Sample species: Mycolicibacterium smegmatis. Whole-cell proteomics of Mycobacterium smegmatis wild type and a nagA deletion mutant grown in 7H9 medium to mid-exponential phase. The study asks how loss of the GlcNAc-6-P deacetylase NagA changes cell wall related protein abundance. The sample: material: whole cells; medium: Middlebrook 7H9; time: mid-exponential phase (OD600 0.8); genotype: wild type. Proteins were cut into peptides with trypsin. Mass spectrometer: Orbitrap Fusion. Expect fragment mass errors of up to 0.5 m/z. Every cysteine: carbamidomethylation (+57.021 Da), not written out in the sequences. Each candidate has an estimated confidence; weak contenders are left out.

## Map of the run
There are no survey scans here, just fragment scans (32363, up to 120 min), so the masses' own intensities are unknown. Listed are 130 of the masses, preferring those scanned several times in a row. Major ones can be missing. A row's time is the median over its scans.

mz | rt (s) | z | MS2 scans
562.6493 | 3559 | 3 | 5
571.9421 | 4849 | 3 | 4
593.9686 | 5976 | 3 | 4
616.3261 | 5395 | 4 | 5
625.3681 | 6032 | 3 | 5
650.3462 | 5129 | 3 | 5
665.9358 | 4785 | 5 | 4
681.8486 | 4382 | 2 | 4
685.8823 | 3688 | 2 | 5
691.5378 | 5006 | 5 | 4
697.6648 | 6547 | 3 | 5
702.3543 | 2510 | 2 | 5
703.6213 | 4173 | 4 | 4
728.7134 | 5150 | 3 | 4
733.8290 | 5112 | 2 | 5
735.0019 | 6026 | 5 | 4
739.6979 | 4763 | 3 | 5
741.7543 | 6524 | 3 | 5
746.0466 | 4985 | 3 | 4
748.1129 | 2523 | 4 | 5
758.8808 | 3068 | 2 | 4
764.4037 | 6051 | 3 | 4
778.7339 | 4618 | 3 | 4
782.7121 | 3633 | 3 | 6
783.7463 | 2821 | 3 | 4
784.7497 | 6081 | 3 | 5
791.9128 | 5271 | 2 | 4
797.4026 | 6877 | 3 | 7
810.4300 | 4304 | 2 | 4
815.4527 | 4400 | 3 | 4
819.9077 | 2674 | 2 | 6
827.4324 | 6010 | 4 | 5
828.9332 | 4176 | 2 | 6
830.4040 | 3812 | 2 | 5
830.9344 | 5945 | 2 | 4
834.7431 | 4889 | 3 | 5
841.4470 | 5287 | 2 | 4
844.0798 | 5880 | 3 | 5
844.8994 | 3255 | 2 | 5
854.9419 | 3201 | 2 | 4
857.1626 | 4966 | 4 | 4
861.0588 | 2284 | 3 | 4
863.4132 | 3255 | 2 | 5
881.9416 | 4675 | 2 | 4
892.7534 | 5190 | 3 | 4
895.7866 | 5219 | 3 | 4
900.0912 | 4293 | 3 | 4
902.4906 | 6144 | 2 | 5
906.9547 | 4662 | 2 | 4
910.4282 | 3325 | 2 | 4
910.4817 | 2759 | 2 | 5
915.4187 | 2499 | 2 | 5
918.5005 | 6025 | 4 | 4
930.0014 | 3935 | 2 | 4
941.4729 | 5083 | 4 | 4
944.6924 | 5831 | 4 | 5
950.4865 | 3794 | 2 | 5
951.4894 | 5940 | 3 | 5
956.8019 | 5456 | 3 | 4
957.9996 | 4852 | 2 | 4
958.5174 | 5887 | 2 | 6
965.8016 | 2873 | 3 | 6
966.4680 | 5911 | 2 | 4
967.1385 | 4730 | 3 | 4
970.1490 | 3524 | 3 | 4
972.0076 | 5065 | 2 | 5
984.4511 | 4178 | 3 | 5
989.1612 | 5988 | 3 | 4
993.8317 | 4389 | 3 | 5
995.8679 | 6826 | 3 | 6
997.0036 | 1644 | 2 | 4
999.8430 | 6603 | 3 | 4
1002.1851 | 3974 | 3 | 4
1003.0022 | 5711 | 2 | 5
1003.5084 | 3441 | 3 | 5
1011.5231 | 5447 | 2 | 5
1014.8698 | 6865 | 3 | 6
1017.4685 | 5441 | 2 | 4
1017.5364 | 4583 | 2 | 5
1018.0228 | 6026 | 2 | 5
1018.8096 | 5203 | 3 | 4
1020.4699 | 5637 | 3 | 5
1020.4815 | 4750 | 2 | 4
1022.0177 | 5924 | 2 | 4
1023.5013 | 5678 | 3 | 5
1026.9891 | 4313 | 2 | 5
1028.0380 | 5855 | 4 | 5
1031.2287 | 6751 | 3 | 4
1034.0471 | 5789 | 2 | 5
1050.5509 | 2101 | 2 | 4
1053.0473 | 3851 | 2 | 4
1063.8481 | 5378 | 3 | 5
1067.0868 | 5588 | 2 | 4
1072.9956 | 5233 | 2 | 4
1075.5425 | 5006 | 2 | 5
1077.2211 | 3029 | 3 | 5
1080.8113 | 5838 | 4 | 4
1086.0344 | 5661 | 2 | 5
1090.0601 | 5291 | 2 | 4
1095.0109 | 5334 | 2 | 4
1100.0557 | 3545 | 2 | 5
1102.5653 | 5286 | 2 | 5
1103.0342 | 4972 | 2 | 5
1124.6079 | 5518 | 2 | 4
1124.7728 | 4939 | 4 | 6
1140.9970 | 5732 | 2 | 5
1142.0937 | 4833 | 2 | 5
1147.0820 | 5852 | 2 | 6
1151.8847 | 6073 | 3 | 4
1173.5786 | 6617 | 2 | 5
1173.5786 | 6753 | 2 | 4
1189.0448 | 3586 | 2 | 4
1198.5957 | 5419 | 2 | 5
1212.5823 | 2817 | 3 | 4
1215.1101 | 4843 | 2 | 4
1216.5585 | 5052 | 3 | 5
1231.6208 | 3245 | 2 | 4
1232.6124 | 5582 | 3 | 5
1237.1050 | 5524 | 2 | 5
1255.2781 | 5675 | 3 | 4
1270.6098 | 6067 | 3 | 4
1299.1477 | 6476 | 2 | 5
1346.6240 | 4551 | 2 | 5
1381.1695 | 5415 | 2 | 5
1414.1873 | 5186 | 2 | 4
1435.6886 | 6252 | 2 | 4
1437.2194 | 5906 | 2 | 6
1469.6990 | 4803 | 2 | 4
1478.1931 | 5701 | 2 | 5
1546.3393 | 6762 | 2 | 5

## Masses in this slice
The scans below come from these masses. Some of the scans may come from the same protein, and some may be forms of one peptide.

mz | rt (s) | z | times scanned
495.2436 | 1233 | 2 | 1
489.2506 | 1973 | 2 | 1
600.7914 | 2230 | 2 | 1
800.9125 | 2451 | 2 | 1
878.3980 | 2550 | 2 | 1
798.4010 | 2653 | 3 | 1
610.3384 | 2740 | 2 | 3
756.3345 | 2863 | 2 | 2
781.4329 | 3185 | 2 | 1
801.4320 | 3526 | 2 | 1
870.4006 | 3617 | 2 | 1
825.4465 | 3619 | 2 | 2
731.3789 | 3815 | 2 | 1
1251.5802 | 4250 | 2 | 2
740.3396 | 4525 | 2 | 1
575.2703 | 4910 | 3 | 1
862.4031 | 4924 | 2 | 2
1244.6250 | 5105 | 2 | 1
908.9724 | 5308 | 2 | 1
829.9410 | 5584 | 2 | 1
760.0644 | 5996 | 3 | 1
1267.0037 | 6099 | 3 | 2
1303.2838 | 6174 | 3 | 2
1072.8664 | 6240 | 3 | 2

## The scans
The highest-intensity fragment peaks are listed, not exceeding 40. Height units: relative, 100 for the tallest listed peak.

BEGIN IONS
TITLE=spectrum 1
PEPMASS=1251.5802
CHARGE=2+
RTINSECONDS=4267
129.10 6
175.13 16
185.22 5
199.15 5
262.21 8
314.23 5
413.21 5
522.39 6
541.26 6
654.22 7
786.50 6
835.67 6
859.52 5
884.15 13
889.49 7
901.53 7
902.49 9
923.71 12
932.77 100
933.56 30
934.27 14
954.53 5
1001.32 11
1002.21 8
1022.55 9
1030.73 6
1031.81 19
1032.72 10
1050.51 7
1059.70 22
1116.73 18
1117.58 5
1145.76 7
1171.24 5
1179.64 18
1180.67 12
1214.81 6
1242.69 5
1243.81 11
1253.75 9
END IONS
Top candidate: VDGDPSGVFVTDHFGAPGAETGVDR
ID confidence: 60%
Protein: asparagine synthase (glutamine-hydrolyzing) (MSMEI_2532, I7FBU9), if the peptide is right
Peak annotations: 175.13 is y1, 901.53 is y9, 786.50 is y8-H2O, 954.53 is y10-H2O, 1242.69 is precursor-H2O++

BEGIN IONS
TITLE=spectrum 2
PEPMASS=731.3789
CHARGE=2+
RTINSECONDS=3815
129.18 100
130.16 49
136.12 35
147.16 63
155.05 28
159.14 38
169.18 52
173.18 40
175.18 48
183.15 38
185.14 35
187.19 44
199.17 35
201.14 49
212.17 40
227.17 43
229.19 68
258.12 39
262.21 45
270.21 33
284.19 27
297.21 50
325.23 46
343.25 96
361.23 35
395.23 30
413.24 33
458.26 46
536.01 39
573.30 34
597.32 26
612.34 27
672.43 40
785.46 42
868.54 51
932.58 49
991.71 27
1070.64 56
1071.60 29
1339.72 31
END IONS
Top candidate: LDTTVM(+15.99)LVDDPVK
ID confidence: 99%
Protein: asparagine synthase (glutamine-hydrolyzing) (MSMEI_2532, I7FBU9)
Peak annotations: 147.16 is y1, 343.25 is y3, 458.26 is y4, 573.30 is y5, 672.43 is y6, 785.46 is y7, 932.58 is y8, 229.19 is b2, 129.18 is y1-H2O, 325.23 is y3-H2O, 413.24 is b4-H2O, 201.14 is a2

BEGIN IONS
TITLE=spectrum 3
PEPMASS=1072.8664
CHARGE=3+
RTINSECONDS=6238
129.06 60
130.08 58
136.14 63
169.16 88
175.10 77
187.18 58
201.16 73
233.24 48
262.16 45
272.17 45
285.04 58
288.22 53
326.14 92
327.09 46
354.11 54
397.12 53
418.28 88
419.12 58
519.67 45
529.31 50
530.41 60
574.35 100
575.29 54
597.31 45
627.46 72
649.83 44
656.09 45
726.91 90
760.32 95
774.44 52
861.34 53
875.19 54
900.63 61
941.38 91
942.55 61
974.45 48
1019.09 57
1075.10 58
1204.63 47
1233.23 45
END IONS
Top candidate: LFGATHTVNPNTTDPVEFATELTWGVGVDK
ID confidence: 90%
Protein: alcohol dehydrogenase (adhD, I7G4I0)
Peak annotations: 262.16 is y2, 418.28 is y4, 574.35 is y6, 760.32 is y7, 861.34 is y8, 974.45 is y9, 1204.63 is y11, 941.38 is b9, 129.06 is y1-H2O, 233.24 is a2, 627.46 is b6 or b12++, 942.55 is b9 isotope

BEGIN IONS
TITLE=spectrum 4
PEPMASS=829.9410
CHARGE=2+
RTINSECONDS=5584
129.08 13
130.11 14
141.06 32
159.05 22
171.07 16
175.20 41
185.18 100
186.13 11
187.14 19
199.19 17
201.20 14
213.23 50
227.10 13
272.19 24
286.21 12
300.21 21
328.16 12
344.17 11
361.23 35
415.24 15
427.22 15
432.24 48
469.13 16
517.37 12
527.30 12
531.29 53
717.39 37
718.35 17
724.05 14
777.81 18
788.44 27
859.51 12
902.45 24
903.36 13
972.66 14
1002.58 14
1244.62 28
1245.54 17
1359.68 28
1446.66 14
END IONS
Top candidate: LWDSGQINLDGLVTK
ID confidence: 90%
Protein: alcohol dehydrogenase (adhD, I7G4I0)
Peak annotations: 517.37 is y5, 859.51 is y8, 972.66 is y9, 1244.62 is y12, 1359.68 is y13, 300.21 is b2, 415.24 is b3, 129.08 is y1-H2O, 130.11 is y1-NH3, 272.19 is a2, 531.29 is a5, 159.05 is W immonium, 1245.54 is y12 isotope

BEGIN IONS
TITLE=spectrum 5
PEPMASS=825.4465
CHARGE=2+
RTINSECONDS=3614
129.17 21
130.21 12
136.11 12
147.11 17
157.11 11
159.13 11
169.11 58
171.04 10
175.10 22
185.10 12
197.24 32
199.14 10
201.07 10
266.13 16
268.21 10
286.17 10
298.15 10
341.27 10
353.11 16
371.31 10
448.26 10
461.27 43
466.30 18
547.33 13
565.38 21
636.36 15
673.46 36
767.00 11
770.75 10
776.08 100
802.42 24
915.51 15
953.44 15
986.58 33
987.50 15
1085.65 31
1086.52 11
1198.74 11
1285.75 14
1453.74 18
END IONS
Top candidate: VPPASIVAIEPDGTQR
ID confidence: 99%
Protein: asparagine synthase (glutamine-hydrolyzing) (MSMEI_2532, I7FBU9)
Peak annotations: 175.10 is y1, 461.27 is y4, 673.46 is y6, 802.42 is y7, 915.51 is y8, 986.58 is y9, 1085.65 is y10, 1198.74 is y11, 1285.75 is y12, 1453.74 is y14, 776.08 is y15++, 197.24 is b2, 565.38 is b6, 157.11 is y1-H2O, 286.17 is y2-NH3, 767.00 is y15-H2O++, 547.33 is b6-H2O, 169.11 is a2, 266.13 is a3, 636.36 is a7, 987.50 is y9 isotope, 1086.52 is y10 isotope

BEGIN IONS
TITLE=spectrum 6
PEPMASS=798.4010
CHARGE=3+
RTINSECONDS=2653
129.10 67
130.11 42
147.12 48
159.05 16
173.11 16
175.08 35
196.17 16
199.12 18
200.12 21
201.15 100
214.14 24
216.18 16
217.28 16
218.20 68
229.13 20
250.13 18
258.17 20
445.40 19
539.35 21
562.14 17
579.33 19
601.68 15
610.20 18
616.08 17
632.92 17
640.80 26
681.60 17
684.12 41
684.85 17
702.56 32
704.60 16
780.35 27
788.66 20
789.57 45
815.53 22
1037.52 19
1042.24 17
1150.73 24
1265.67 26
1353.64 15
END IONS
Top candidate: AELSGHGYRFFSHSDTEVLIK
ID confidence: 90%
Protein: asparagine synthase (glutamine-hydrolyzing) (MSMEI_2532, I7FBU9)
Peak annotations: 147.12 is y1, 702.56 is y6, 201.15 is b2, 815.53 is b8, 1265.67 is b11, 129.10 is y1-H2O, 173.11 is a2

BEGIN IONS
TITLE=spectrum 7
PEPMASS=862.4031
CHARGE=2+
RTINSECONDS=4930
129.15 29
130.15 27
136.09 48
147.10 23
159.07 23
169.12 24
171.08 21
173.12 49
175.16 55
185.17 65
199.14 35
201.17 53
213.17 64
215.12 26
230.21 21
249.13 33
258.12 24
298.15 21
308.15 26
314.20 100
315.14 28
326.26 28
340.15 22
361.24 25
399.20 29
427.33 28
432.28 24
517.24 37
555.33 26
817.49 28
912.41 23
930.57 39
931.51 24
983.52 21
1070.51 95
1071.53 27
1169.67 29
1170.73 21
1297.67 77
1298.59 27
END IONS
Top candidate: TPDIGAVSAMAETMSSR
ID confidence: 99%
Protein: asparagine synthase (glutamine-hydrolyzing) (MSMEI_2532, I7FBU9)
Peak annotations: 175.16 is y1, 912.41 is y8, 983.52 is y9, 1070.51 is y10, 1169.67 is y11, 1297.67 is y13, 199.14 is b2, 314.20 is b3, 427.33 is b4, 555.33 is b6, 171.08 is a2, 399.20 is a4, 1071.53 is y10 isotope, 1170.73 is y11 isotope, 1298.59 is y13 isotope

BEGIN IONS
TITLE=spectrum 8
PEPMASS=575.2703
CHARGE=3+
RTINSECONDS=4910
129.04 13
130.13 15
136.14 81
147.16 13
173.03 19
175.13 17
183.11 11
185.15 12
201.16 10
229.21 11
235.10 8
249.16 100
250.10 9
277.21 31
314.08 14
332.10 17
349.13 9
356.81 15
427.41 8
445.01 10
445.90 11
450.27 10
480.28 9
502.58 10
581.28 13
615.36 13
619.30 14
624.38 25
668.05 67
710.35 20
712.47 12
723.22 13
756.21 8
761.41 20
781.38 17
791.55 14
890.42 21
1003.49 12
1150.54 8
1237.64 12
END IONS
Same neutral mass as scan 7, at another charge and at about the same time. Recurring here: that scan's b3, b4 and y1.
Top candidate: TPDIGAVSAMAETMSSR
ID confidence: 90%
Protein: asparagine synthase (glutamine-hydrolyzing) (MSMEI_2532, I7FBU9)
Peak annotations: 175.13 is y1, 349.13 is y3, 480.28 is y4, 581.28 is y5, 710.35 is y6, 781.38 is y7, 314.08 is b3, 427.41 is b4, 332.10 is y3-NH3

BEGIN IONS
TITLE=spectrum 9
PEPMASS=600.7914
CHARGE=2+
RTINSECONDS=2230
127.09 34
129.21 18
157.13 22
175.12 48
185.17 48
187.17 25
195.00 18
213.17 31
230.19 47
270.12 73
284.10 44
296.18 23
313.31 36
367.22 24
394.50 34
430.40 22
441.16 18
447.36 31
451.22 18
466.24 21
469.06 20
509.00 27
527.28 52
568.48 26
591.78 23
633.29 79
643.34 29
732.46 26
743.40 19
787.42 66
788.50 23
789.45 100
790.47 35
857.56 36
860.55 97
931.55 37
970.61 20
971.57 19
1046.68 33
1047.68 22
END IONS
Top candidate: GPDAAGVWSQGR
ID confidence: 99%
Protein: asparagine synthase (glutamine-hydrolyzing) (MSMEI_2532, I7FBU9)
Peak annotations: 175.12 is y1, 447.36 is y4, 633.29 is y5, 732.46 is y6, 789.45 is y7, 860.55 is y8, 931.55 is y9, 466.24 is y9++, 1046.68 is y10, 270.12 is b3, 469.06 is b6, 568.48 is b7, 157.13 is y1-H2O, 451.22 is b6-H2O, 127.09 is a2, 591.78 is precursor-H2O++, 790.47 is y7 isotope, 1047.68 is y10 isotope

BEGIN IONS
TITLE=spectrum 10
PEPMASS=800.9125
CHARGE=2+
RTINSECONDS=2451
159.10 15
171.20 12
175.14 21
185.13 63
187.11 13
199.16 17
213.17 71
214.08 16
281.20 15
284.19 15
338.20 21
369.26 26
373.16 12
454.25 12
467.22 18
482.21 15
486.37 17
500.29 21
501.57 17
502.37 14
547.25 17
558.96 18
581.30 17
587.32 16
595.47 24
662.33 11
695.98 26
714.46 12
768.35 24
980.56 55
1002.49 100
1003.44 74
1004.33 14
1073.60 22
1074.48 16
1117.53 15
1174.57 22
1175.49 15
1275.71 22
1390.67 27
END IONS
Top candidate: IVLTTAPQDDTAAER
ID confidence: 99%
Protein: Transcriptional regulator (MSMEG_1745, A0QT79)
Peak annotations: 175.14 is y1, 547.25 is y5, 662.33 is y6, 1002.49 is y9, 1073.60 is y10, 1174.57 is y11, 1275.71 is y12, 213.17 is b2, 581.30 is b6-H2O, 185.13 is a2, 500.29 is a5, 1003.44 is y9 isotope, 1074.48 is y10 isotope, 1175.49 is y11 isotope

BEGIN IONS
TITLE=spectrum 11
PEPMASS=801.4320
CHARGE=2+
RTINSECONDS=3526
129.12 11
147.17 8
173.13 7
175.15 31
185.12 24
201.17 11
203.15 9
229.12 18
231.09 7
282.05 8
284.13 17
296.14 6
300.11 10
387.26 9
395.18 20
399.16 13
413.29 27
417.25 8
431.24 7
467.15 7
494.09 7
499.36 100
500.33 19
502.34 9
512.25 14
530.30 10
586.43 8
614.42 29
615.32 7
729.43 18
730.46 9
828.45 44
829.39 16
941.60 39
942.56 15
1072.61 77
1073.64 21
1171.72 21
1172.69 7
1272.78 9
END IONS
Top candidate: LDTTVMLVDDPVKR
ID confidence: 99%
Protein: asparagine synthase (glutamine-hydrolyzing) (MSMEI_2532, I7FBU9)
Peak annotations: 175.15 is y1, 499.36 is y4, 614.42 is y5, 729.43 is y6, 828.45 is y7, 941.60 is y8, 1072.61 is y9, 1171.72 is y10, 586.43 is y10++, 1272.78 is y11, 229.12 is b2, 431.24 is b4, 530.30 is b5, 413.29 is b4-H2O, 512.25 is b5-H2O, 201.17 is a2, 502.34 is a5, 500.33 is y4 isotope, 615.32 is y5 isotope, 730.46 is y6 isotope, 829.39 is y7 isotope, 942.56 is y8 isotope, 1073.64 is y9 isotope

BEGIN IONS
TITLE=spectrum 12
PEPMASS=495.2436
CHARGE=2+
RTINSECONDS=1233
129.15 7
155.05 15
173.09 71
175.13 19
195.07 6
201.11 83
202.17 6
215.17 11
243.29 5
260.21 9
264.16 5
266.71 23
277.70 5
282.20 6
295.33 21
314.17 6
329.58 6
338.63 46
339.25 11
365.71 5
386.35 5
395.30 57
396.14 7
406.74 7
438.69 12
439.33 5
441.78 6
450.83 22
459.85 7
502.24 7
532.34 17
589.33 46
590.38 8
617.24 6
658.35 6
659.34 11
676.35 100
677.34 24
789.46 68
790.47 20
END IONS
Top candidate: AELSGHGYR
ID confidence: 99%
Protein: asparagine synthase (glutamine-hydrolyzing) (MSMEI_2532, I7FBU9)
Peak annotations: 175.13 is y1, 395.30 is y3, 532.34 is y4, 266.71 is y4++, 589.33 is y5, 295.33 is y5++, 676.35 is y6, 338.63 is y6++, 789.46 is y7, 459.85 is y8++, 201.11 is b2, 314.17 is b3, 658.35 is y6-H2O, 659.34 is y6-NH3, 450.83 is y8-H2O++, 173.09 is a2, 396.14 is y3 isotope, 590.38 is y5 isotope, 677.34 is y6 isotope, 790.47 is y7 isotope

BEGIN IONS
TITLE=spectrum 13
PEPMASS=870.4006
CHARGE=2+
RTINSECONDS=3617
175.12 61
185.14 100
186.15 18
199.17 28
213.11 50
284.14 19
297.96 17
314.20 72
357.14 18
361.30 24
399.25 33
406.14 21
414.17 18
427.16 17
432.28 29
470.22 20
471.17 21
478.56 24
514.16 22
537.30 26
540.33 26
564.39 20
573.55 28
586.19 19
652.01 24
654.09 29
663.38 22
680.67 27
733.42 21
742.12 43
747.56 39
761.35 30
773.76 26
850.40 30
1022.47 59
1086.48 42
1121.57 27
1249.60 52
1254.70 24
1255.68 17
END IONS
Relative to scan 7, the neutral mass is about 16.00 Da heavier. Shared peaks include scan 7's b2, b3, b4 and y1. Shifted by that mass: scan 7's y10 to 1086.48.
Top candidate: TPDIGAVSAM(+15.99)AETMSSR
ID confidence: 70%
Alternative assignments: TPDIGAVSAMAETM(+15.99)SSR, 20%
Too few site-determining ions to place the modification firmly.
Protein: asparagine synthase (glutamine-hydrolyzing) (MSMEI_2532, I7FBU9)
Peak annotations under the best match: 175.12 is y1, 1086.48 is y10, 199.17 is b2, 314.20 is b3, 427.16 is b4, 537.30 is b6-H2O, 399.25 is a4

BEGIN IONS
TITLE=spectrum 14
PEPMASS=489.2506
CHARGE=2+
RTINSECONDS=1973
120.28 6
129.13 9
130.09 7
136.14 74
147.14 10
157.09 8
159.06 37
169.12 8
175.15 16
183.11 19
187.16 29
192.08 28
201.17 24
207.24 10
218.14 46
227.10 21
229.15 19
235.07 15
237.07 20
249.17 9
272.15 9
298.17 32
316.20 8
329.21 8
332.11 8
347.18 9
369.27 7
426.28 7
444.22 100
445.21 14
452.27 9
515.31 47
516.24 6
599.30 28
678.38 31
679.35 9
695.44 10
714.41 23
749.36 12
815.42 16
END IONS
Top candidate: LDSFAPEAK
ID confidence: 85%
Alternative assignments: DALYAPEAK, 5%
Different peptides fit this precursor.
Peak annotations under the best match: 147.14 is y1, 218.14 is y2, 347.18 is y3, 444.22 is y4, 515.31 is y5, 749.36 is y7, 229.15 is b2, 316.20 is b3, 129.13 is y1-H2O, 329.21 is y3-H2O, 426.28 is y4-H2O, 249.17 is y5-H2O++, 298.17 is b3-H2O, 201.17 is a2 or y2-NH3, 120.28 is F immonium

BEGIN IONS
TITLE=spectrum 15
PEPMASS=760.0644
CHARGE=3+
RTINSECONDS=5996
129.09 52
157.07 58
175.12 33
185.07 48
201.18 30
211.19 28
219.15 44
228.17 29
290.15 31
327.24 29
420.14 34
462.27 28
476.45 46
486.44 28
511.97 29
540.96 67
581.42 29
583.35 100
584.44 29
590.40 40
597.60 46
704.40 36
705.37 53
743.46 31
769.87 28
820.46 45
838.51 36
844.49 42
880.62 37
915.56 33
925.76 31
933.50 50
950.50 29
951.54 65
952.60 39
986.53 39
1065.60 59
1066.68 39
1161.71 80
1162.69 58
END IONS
Top candidate: VPFLDHELVELAATCPPELK
ID confidence: 99%
Protein: asparagine synthase (glutamine-hydrolyzing) (MSMEI_2532, I7FBU9)
Peak annotations: 486.44 is y4, 583.35 is y5, 743.46 is y6, 844.49 is y7, 915.56 is y8, 986.53 is y9, 838.51 is b7, 951.54 is b8, 476.45 is b8++, 590.40 is b10++, 129.09 is y1-H2O, 327.24 is b3-NH3, 820.46 is b7-H2O, 933.50 is b8-H2O, 581.42 is b10-H2O++, 584.44 is y5 isotope, 952.60 is b8 isotope

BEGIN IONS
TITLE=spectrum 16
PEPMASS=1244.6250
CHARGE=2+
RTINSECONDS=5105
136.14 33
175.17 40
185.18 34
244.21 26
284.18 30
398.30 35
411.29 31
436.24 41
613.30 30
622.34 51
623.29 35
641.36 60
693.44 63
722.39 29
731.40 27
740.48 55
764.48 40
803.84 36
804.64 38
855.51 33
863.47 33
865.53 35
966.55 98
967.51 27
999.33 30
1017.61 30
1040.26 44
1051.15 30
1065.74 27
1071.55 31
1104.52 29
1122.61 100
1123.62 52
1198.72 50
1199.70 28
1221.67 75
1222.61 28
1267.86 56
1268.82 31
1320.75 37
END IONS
Top candidate: AGDSGGPVVDGAGQVVGVTTAASVNFR
ID confidence: 99%
Protein: Serine protease PepA (MSMEI_6124, I7GGA6)
Peak annotations: 175.17 is y1, 436.24 is y3, 622.34 is y5, 693.44 is y6, 764.48 is y7, 865.53 is y8, 966.55 is y9, 1065.74 is y10, 1122.61 is y11, 1221.67 is y12, 1320.75 is y13, 1051.15 is y22++, 244.21 is b3, 641.36 is b8, 740.48 is b9, 855.51 is b10, 1104.52 is y11-H2O, 722.39 is b9-H2O, 613.30 is a8, 967.51 is y9 isotope, 1123.62 is y11 isotope, 1222.61 is y12 isotope

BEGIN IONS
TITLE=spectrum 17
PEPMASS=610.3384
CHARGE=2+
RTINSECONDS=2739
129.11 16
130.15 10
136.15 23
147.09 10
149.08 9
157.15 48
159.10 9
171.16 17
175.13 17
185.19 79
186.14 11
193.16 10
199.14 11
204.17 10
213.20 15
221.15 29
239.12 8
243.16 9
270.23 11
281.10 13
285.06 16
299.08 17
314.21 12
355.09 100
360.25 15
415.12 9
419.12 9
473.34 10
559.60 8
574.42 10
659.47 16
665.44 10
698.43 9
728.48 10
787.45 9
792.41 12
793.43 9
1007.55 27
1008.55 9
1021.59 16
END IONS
Top candidate: VSPATVYAVAGGK
ID confidence: 90%
Protein: Transcriptional regulator (MSMEG_1745, A0QT79)
Peak annotations: 147.09 is y1, 204.17 is y2, 665.44 is y7, 355.09 is b4, 129.11 is y1-H2O, 243.16 is y3-H2O, 314.21 is y4-H2O, 159.10 is a2, 136.15 is Y immonium

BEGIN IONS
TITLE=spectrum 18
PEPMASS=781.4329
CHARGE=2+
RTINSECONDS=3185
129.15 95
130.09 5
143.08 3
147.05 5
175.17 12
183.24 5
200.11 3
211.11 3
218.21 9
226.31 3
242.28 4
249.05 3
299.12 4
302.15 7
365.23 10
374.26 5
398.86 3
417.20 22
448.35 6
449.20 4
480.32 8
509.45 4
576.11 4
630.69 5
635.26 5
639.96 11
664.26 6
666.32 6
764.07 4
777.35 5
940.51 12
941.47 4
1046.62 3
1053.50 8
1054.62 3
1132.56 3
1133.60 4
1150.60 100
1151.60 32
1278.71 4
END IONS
Top candidate: LGIKPLYLSETGDR
ID confidence: 99%
Protein: asparagine synthase (glutamine-hydrolyzing) (MSMEI_2532, I7FBU9)
Peak annotations: 175.17 is y1, 448.35 is y4, 664.26 is y6, 777.35 is y7, 940.51 is y8, 1053.50 is y9, 1150.60 is y10, 576.11 is y10++, 1278.71 is y11, 639.96 is y11++, 509.45 is b5, 1132.56 is y10-H2O, 1133.60 is y10-NH3, 143.08 is a2, 941.47 is y8 isotope, 1054.62 is y9 isotope, 1151.60 is y10 isotope

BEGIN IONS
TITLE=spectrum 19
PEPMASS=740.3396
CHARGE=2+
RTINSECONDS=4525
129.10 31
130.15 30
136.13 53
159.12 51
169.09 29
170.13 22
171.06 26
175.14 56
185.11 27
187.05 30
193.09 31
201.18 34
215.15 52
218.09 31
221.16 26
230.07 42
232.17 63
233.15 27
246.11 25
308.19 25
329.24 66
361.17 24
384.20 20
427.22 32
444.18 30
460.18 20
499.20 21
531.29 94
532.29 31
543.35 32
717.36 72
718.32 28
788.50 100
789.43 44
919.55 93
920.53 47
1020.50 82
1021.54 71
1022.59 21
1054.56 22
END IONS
Top candidate: VDNMTMAWGLEGR
ID confidence: 99%
Protein: asparagine synthase (glutamine-hydrolyzing) (MSMEI_2532, I7FBU9)
Peak annotations: 175.14 is y1, 232.17 is y2, 361.17 is y3, 531.29 is y5, 717.36 is y6, 788.50 is y7, 919.55 is y8, 1020.50 is y9, 215.15 is b2, 329.24 is b3, 460.18 is b4, 187.05 is a2, 159.12 is W immonium, 532.29 is y5 isotope, 718.32 is y6 isotope, 789.43 is y7 isotope, 920.53 is y8 isotope

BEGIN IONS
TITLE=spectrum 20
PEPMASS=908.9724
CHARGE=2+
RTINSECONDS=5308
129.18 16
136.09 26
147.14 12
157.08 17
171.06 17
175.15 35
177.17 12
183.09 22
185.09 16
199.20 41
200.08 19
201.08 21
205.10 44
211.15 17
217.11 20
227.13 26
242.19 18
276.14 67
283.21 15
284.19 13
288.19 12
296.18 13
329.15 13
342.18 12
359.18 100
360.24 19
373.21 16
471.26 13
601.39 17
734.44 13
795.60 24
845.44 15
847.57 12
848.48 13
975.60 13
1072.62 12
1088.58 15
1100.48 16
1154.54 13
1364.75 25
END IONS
Top candidate: GFAIPINDAM(+15.99)AVANQIR
ID confidence: 80%
Protein: Serine protease PepA (MSMEI_6124, I7GGA6), if the peptide is right
Peak annotations: 175.15 is y1, 288.19 is y2, 601.39 is y5, 205.10 is b2, 276.14 is b3, 157.08 is y1-H2O, 1100.48 is b11-NH3, 177.17 is a2

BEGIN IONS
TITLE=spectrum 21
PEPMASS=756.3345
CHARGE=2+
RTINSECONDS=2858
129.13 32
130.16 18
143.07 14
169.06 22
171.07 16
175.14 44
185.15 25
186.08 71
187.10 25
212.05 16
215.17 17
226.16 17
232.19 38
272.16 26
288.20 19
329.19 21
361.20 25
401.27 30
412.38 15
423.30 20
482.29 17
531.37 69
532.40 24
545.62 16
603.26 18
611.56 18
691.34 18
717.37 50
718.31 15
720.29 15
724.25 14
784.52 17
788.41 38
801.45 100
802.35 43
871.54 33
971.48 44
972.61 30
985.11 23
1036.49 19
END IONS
Against scan 19, the neutral mass is about 31.99 Da heavier. Shared peaks include that scan's b2, b3, y1, y2, y3, y5, y6 and y7.
Top candidate: VDNM(+15.99)TM(+15.99)AWGLEGR
ID confidence: 99%
Protein: asparagine synthase (glutamine-hydrolyzing) (MSMEI_2532, I7FBU9)
Peak annotations: 175.14 is y1, 232.19 is y2, 361.20 is y3, 531.37 is y5, 717.37 is y6, 788.41 is y7, 1036.49 is y9, 215.17 is b2, 329.19 is b3, 724.25 is b6, 532.40 is y5 isotope, 718.31 is y6 isotope

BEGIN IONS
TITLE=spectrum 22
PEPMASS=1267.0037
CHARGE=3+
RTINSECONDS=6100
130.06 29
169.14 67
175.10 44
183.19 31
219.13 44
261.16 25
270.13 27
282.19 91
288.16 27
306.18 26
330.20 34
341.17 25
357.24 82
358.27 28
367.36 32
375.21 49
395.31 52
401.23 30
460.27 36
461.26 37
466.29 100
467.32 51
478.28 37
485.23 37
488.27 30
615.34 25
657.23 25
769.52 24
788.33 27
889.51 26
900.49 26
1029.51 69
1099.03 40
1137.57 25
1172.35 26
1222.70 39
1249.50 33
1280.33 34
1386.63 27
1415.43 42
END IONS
Top candidate: FASSLPALLAGGGVDTGIDSVALHHYLTFHSVVPPPR
ID confidence: 60%
Protein: asparagine synthase (glutamine-hydrolyzing) (MSMEI_2532, I7FBU9), if the peptide is right
Peak annotations: 175.10 is y1, 466.29 is y4, 1249.50 is y11, 1029.51 is y18++, 1386.63 is y26++, 1099.03 is y32+++, 219.13 is b2, 306.18 is b3, 900.49 is b9, 288.16 is b3-H2O, 375.21 is b4-H2O, 488.27 is b5-H2O, 769.52 is b8-H2O

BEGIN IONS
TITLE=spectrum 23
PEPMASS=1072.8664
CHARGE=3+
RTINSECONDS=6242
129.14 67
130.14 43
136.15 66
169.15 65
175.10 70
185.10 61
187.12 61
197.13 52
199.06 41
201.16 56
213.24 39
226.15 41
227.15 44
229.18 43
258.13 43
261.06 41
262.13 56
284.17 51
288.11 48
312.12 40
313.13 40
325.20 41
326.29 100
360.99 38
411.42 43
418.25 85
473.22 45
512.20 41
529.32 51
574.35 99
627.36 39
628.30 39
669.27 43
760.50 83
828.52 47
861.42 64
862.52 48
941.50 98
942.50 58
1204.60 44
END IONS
Same precursor as scan 3 and at about the same time. Recurring here: that scan's b9, y2, y4, y6, y7, y8 and y11.
Top candidate: LFGATHTVNPNTTDPVEFATELTWGVGVDK
ID confidence: 90%
Protein: alcohol dehydrogenase (adhD, I7G4I0)
Peak annotations: 262.13 is y2, 418.25 is y4, 574.35 is y6, 760.50 is y7, 861.42 is y8, 1204.60 is y11, 261.06 is b2, 627.36 is b6, 941.50 is b9, 129.14 is y1-H2O, 942.50 is b9 isotope

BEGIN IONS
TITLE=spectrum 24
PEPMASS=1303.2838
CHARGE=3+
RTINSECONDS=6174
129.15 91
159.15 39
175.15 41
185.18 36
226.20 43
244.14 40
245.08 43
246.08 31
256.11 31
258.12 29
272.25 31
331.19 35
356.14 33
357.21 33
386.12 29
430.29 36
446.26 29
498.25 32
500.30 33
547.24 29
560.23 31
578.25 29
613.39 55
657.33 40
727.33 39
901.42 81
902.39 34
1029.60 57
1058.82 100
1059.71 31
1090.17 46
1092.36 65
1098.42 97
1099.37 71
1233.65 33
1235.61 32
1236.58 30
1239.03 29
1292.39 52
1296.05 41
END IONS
Top candidate: DSAGVASLISDAYRVDGDPSGVFVTDHFGAPGAETGVDR
ID confidence: 60%
Protein: asparagine synthase (glutamine-hydrolyzing) (MSMEI_2532, I7FBU9), if the peptide is right
Peak annotations: 175.15 is y1, 446.26 is y4, 547.24 is y5, 1029.60 is y11, 657.33 is y13++, 1058.82 is y21++, 331.19 is b4, 430.29 is b5, 256.11 is b3-H2O, 901.42 is y9 or b10

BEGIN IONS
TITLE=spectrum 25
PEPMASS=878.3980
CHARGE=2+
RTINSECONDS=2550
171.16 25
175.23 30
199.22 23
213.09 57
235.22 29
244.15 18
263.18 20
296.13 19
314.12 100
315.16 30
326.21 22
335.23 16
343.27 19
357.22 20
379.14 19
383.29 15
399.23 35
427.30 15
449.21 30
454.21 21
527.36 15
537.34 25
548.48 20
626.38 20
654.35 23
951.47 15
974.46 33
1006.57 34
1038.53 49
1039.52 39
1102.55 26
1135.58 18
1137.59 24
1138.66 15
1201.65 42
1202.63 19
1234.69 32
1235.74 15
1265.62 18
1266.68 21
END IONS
Compared with scan 7, this peptide measures about 31.99 Da heavier. The peaks in common include that scan's b2, b3, b4 and y1. Shifted by that mass: that scan's y10 to 1102.55, y11 to 1201.65.
Top candidate: TPDIGAVSAM(+15.99)AETM(+15.99)SSR
ID confidence: 90%
Protein: asparagine synthase (glutamine-hydrolyzing) (MSMEI_2532, I7FBU9)
Peak annotations: 175.23 is y1, 1102.55 is y10, 1201.65 is y11, 199.22 is b2, 314.12 is b3, 427.30 is b4, 654.35 is b7, 244.15 is y2-H2O, 296.13 is b3-H2O, 537.34 is b6-H2O, 171.16 is a2, 399.23 is a4, 527.36 is a6, 626.38 is a7, 1202.63 is y11 isotope

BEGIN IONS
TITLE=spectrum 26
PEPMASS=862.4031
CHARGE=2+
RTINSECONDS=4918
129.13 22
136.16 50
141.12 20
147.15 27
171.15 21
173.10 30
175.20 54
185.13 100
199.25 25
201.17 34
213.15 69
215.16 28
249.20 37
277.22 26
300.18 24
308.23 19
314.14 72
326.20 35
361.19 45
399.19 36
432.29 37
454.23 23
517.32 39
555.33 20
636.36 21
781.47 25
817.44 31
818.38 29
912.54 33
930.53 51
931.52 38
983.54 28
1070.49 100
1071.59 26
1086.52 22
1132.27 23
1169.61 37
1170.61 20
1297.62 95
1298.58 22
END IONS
Same precursor as scan 7 and at about the same time. The peaks in common include scan 7's b3, b6, y1, y8, y9, y10, y11 and y13.
Top candidate: TPDIGAVSAMAETMSSR
ID confidence: 99%
Protein: asparagine synthase (glutamine-hydrolyzing) (MSMEI_2532, I7FBU9)
Peak annotations: 175.20 is y1, 781.47 is y7, 912.54 is y8, 983.54 is y9, 1070.49 is y10, 1169.61 is y11, 1297.62 is y13, 199.25 is b2, 314.14 is b3, 555.33 is b6, 636.36 is b7-H2O, 171.15 is a2, 1071.59 is y10 isotope, 1170.61 is y11 isotope, 1298.58 is y13 isotope

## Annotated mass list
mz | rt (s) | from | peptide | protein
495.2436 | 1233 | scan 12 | AELSGHGYR | asparagine synthase (glutamine-hydrolyzing) (I7FBU9)
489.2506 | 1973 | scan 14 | LDSFAPEAK | -
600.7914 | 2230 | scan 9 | GPDAAGVWSQGR | asparagine synthase (glutamine-hydrolyzing) (I7FBU9)
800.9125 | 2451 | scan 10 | IVLTTAPQDDTAAER | Transcriptional regulator (A0QT79)
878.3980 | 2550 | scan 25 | TPDIGAVSAM(+15.99)AETM(+15.99)SSR | asparagine synthase (glutamine-hydrolyzing) (I7FBU9)
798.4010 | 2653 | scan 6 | AELSGHGYRFFSHSDTEVLIK | asparagine synthase (glutamine-hydrolyzing) (I7FBU9)
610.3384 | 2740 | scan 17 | VSPATVYAVAGGK | Transcriptional regulator (A0QT79)
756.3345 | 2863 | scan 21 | VDNM(+15.99)TM(+15.99)AWGLEGR | asparagine synthase (glutamine-hydrolyzing) (I7FBU9)
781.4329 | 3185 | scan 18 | LGIKPLYLSETGDR | asparagine synthase (glutamine-hydrolyzing) (I7FBU9)
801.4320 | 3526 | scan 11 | LDTTVMLVDDPVKR | asparagine synthase (glutamine-hydrolyzing) (I7FBU9)
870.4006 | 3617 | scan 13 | TPDIGAVSAM(+15.99)AETMSSR (site uncertain) | asparagine synthase (glutamine-hydrolyzing) (I7FBU9)
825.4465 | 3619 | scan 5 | VPPASIVAIEPDGTQR | asparagine synthase (glutamine-hydrolyzing) (I7FBU9)
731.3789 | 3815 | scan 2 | LDTTVM(+15.99)LVDDPVK | asparagine synthase (glutamine-hydrolyzing) (I7FBU9)
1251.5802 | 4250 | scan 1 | VDGDPSGVFVTDHFGAPGAETGVDR (uncertain) | asparagine synthase (glutamine-hydrolyzing) (I7FBU9), if the peptide is right
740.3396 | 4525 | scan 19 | VDNMTMAWGLEGR | asparagine synthase (glutamine-hydrolyzing) (I7FBU9)
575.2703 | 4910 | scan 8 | TPDIGAVSAMAETMSSR | asparagine synthase (glutamine-hydrolyzing) (I7FBU9)
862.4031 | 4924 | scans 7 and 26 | TPDIGAVSAMAETMSSR | asparagine synthase (glutamine-hydrolyzing) (I7FBU9)
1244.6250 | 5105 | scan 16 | AGDSGGPVVDGAGQVVGVTTAASVNFR | Serine protease PepA (I7GGA6)
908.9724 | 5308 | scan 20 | GFAIPINDAM(+15.99)AVANQIR (uncertain) | Serine protease PepA (I7GGA6), if the peptide is right
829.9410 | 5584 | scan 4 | LWDSGQINLDGLVTK | adhD
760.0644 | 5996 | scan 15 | VPFLDHELVELAATCPPELK | asparagine synthase (glutamine-hydrolyzing) (I7FBU9)
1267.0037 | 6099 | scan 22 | FASSLPALLAGGGVDTGIDSVALHHYLTFHSVVPPPR (uncertain) | asparagine synthase (glutamine-hydrolyzing) (I7FBU9), if the peptide is right
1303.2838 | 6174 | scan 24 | DSAGVASLISDAYRVDGDPSGVFVTDHFGAPGAETGVDR (uncertain) | asparagine synthase (glutamine-hydrolyzing) (I7FBU9), if the peptide is right
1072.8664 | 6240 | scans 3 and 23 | LFGATHTVNPNTTDPVEFATELTWGVGVDK | adhD

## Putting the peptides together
- Scans 2, 5, 6, 7, 8, 9, 11, 12, 13, 15, 18, 19, 21, 25 and 26: 10 peptides of asparagine synthase (glutamine-hydrolyzing) (MSMEI_2532, I7FBU9). These scans cover residues 14-42, 86-106, 142-155, 203-218 and 451-497 of its 601 residues. Scans 1, 22 and 24 may belong here too.
- Scans 3, 4 and 23: 2 peptides of alcohol dehydrogenase (adhD, I7G4I0). These scans cover residues 228-257 and 328-342 of its 377 residues.
- Scans 10 and 17: 2 peptides of Transcriptional regulator (MSMEG_1745, A0QT79). These scans cover residues 49-61 and 115-129 of its 204 residues.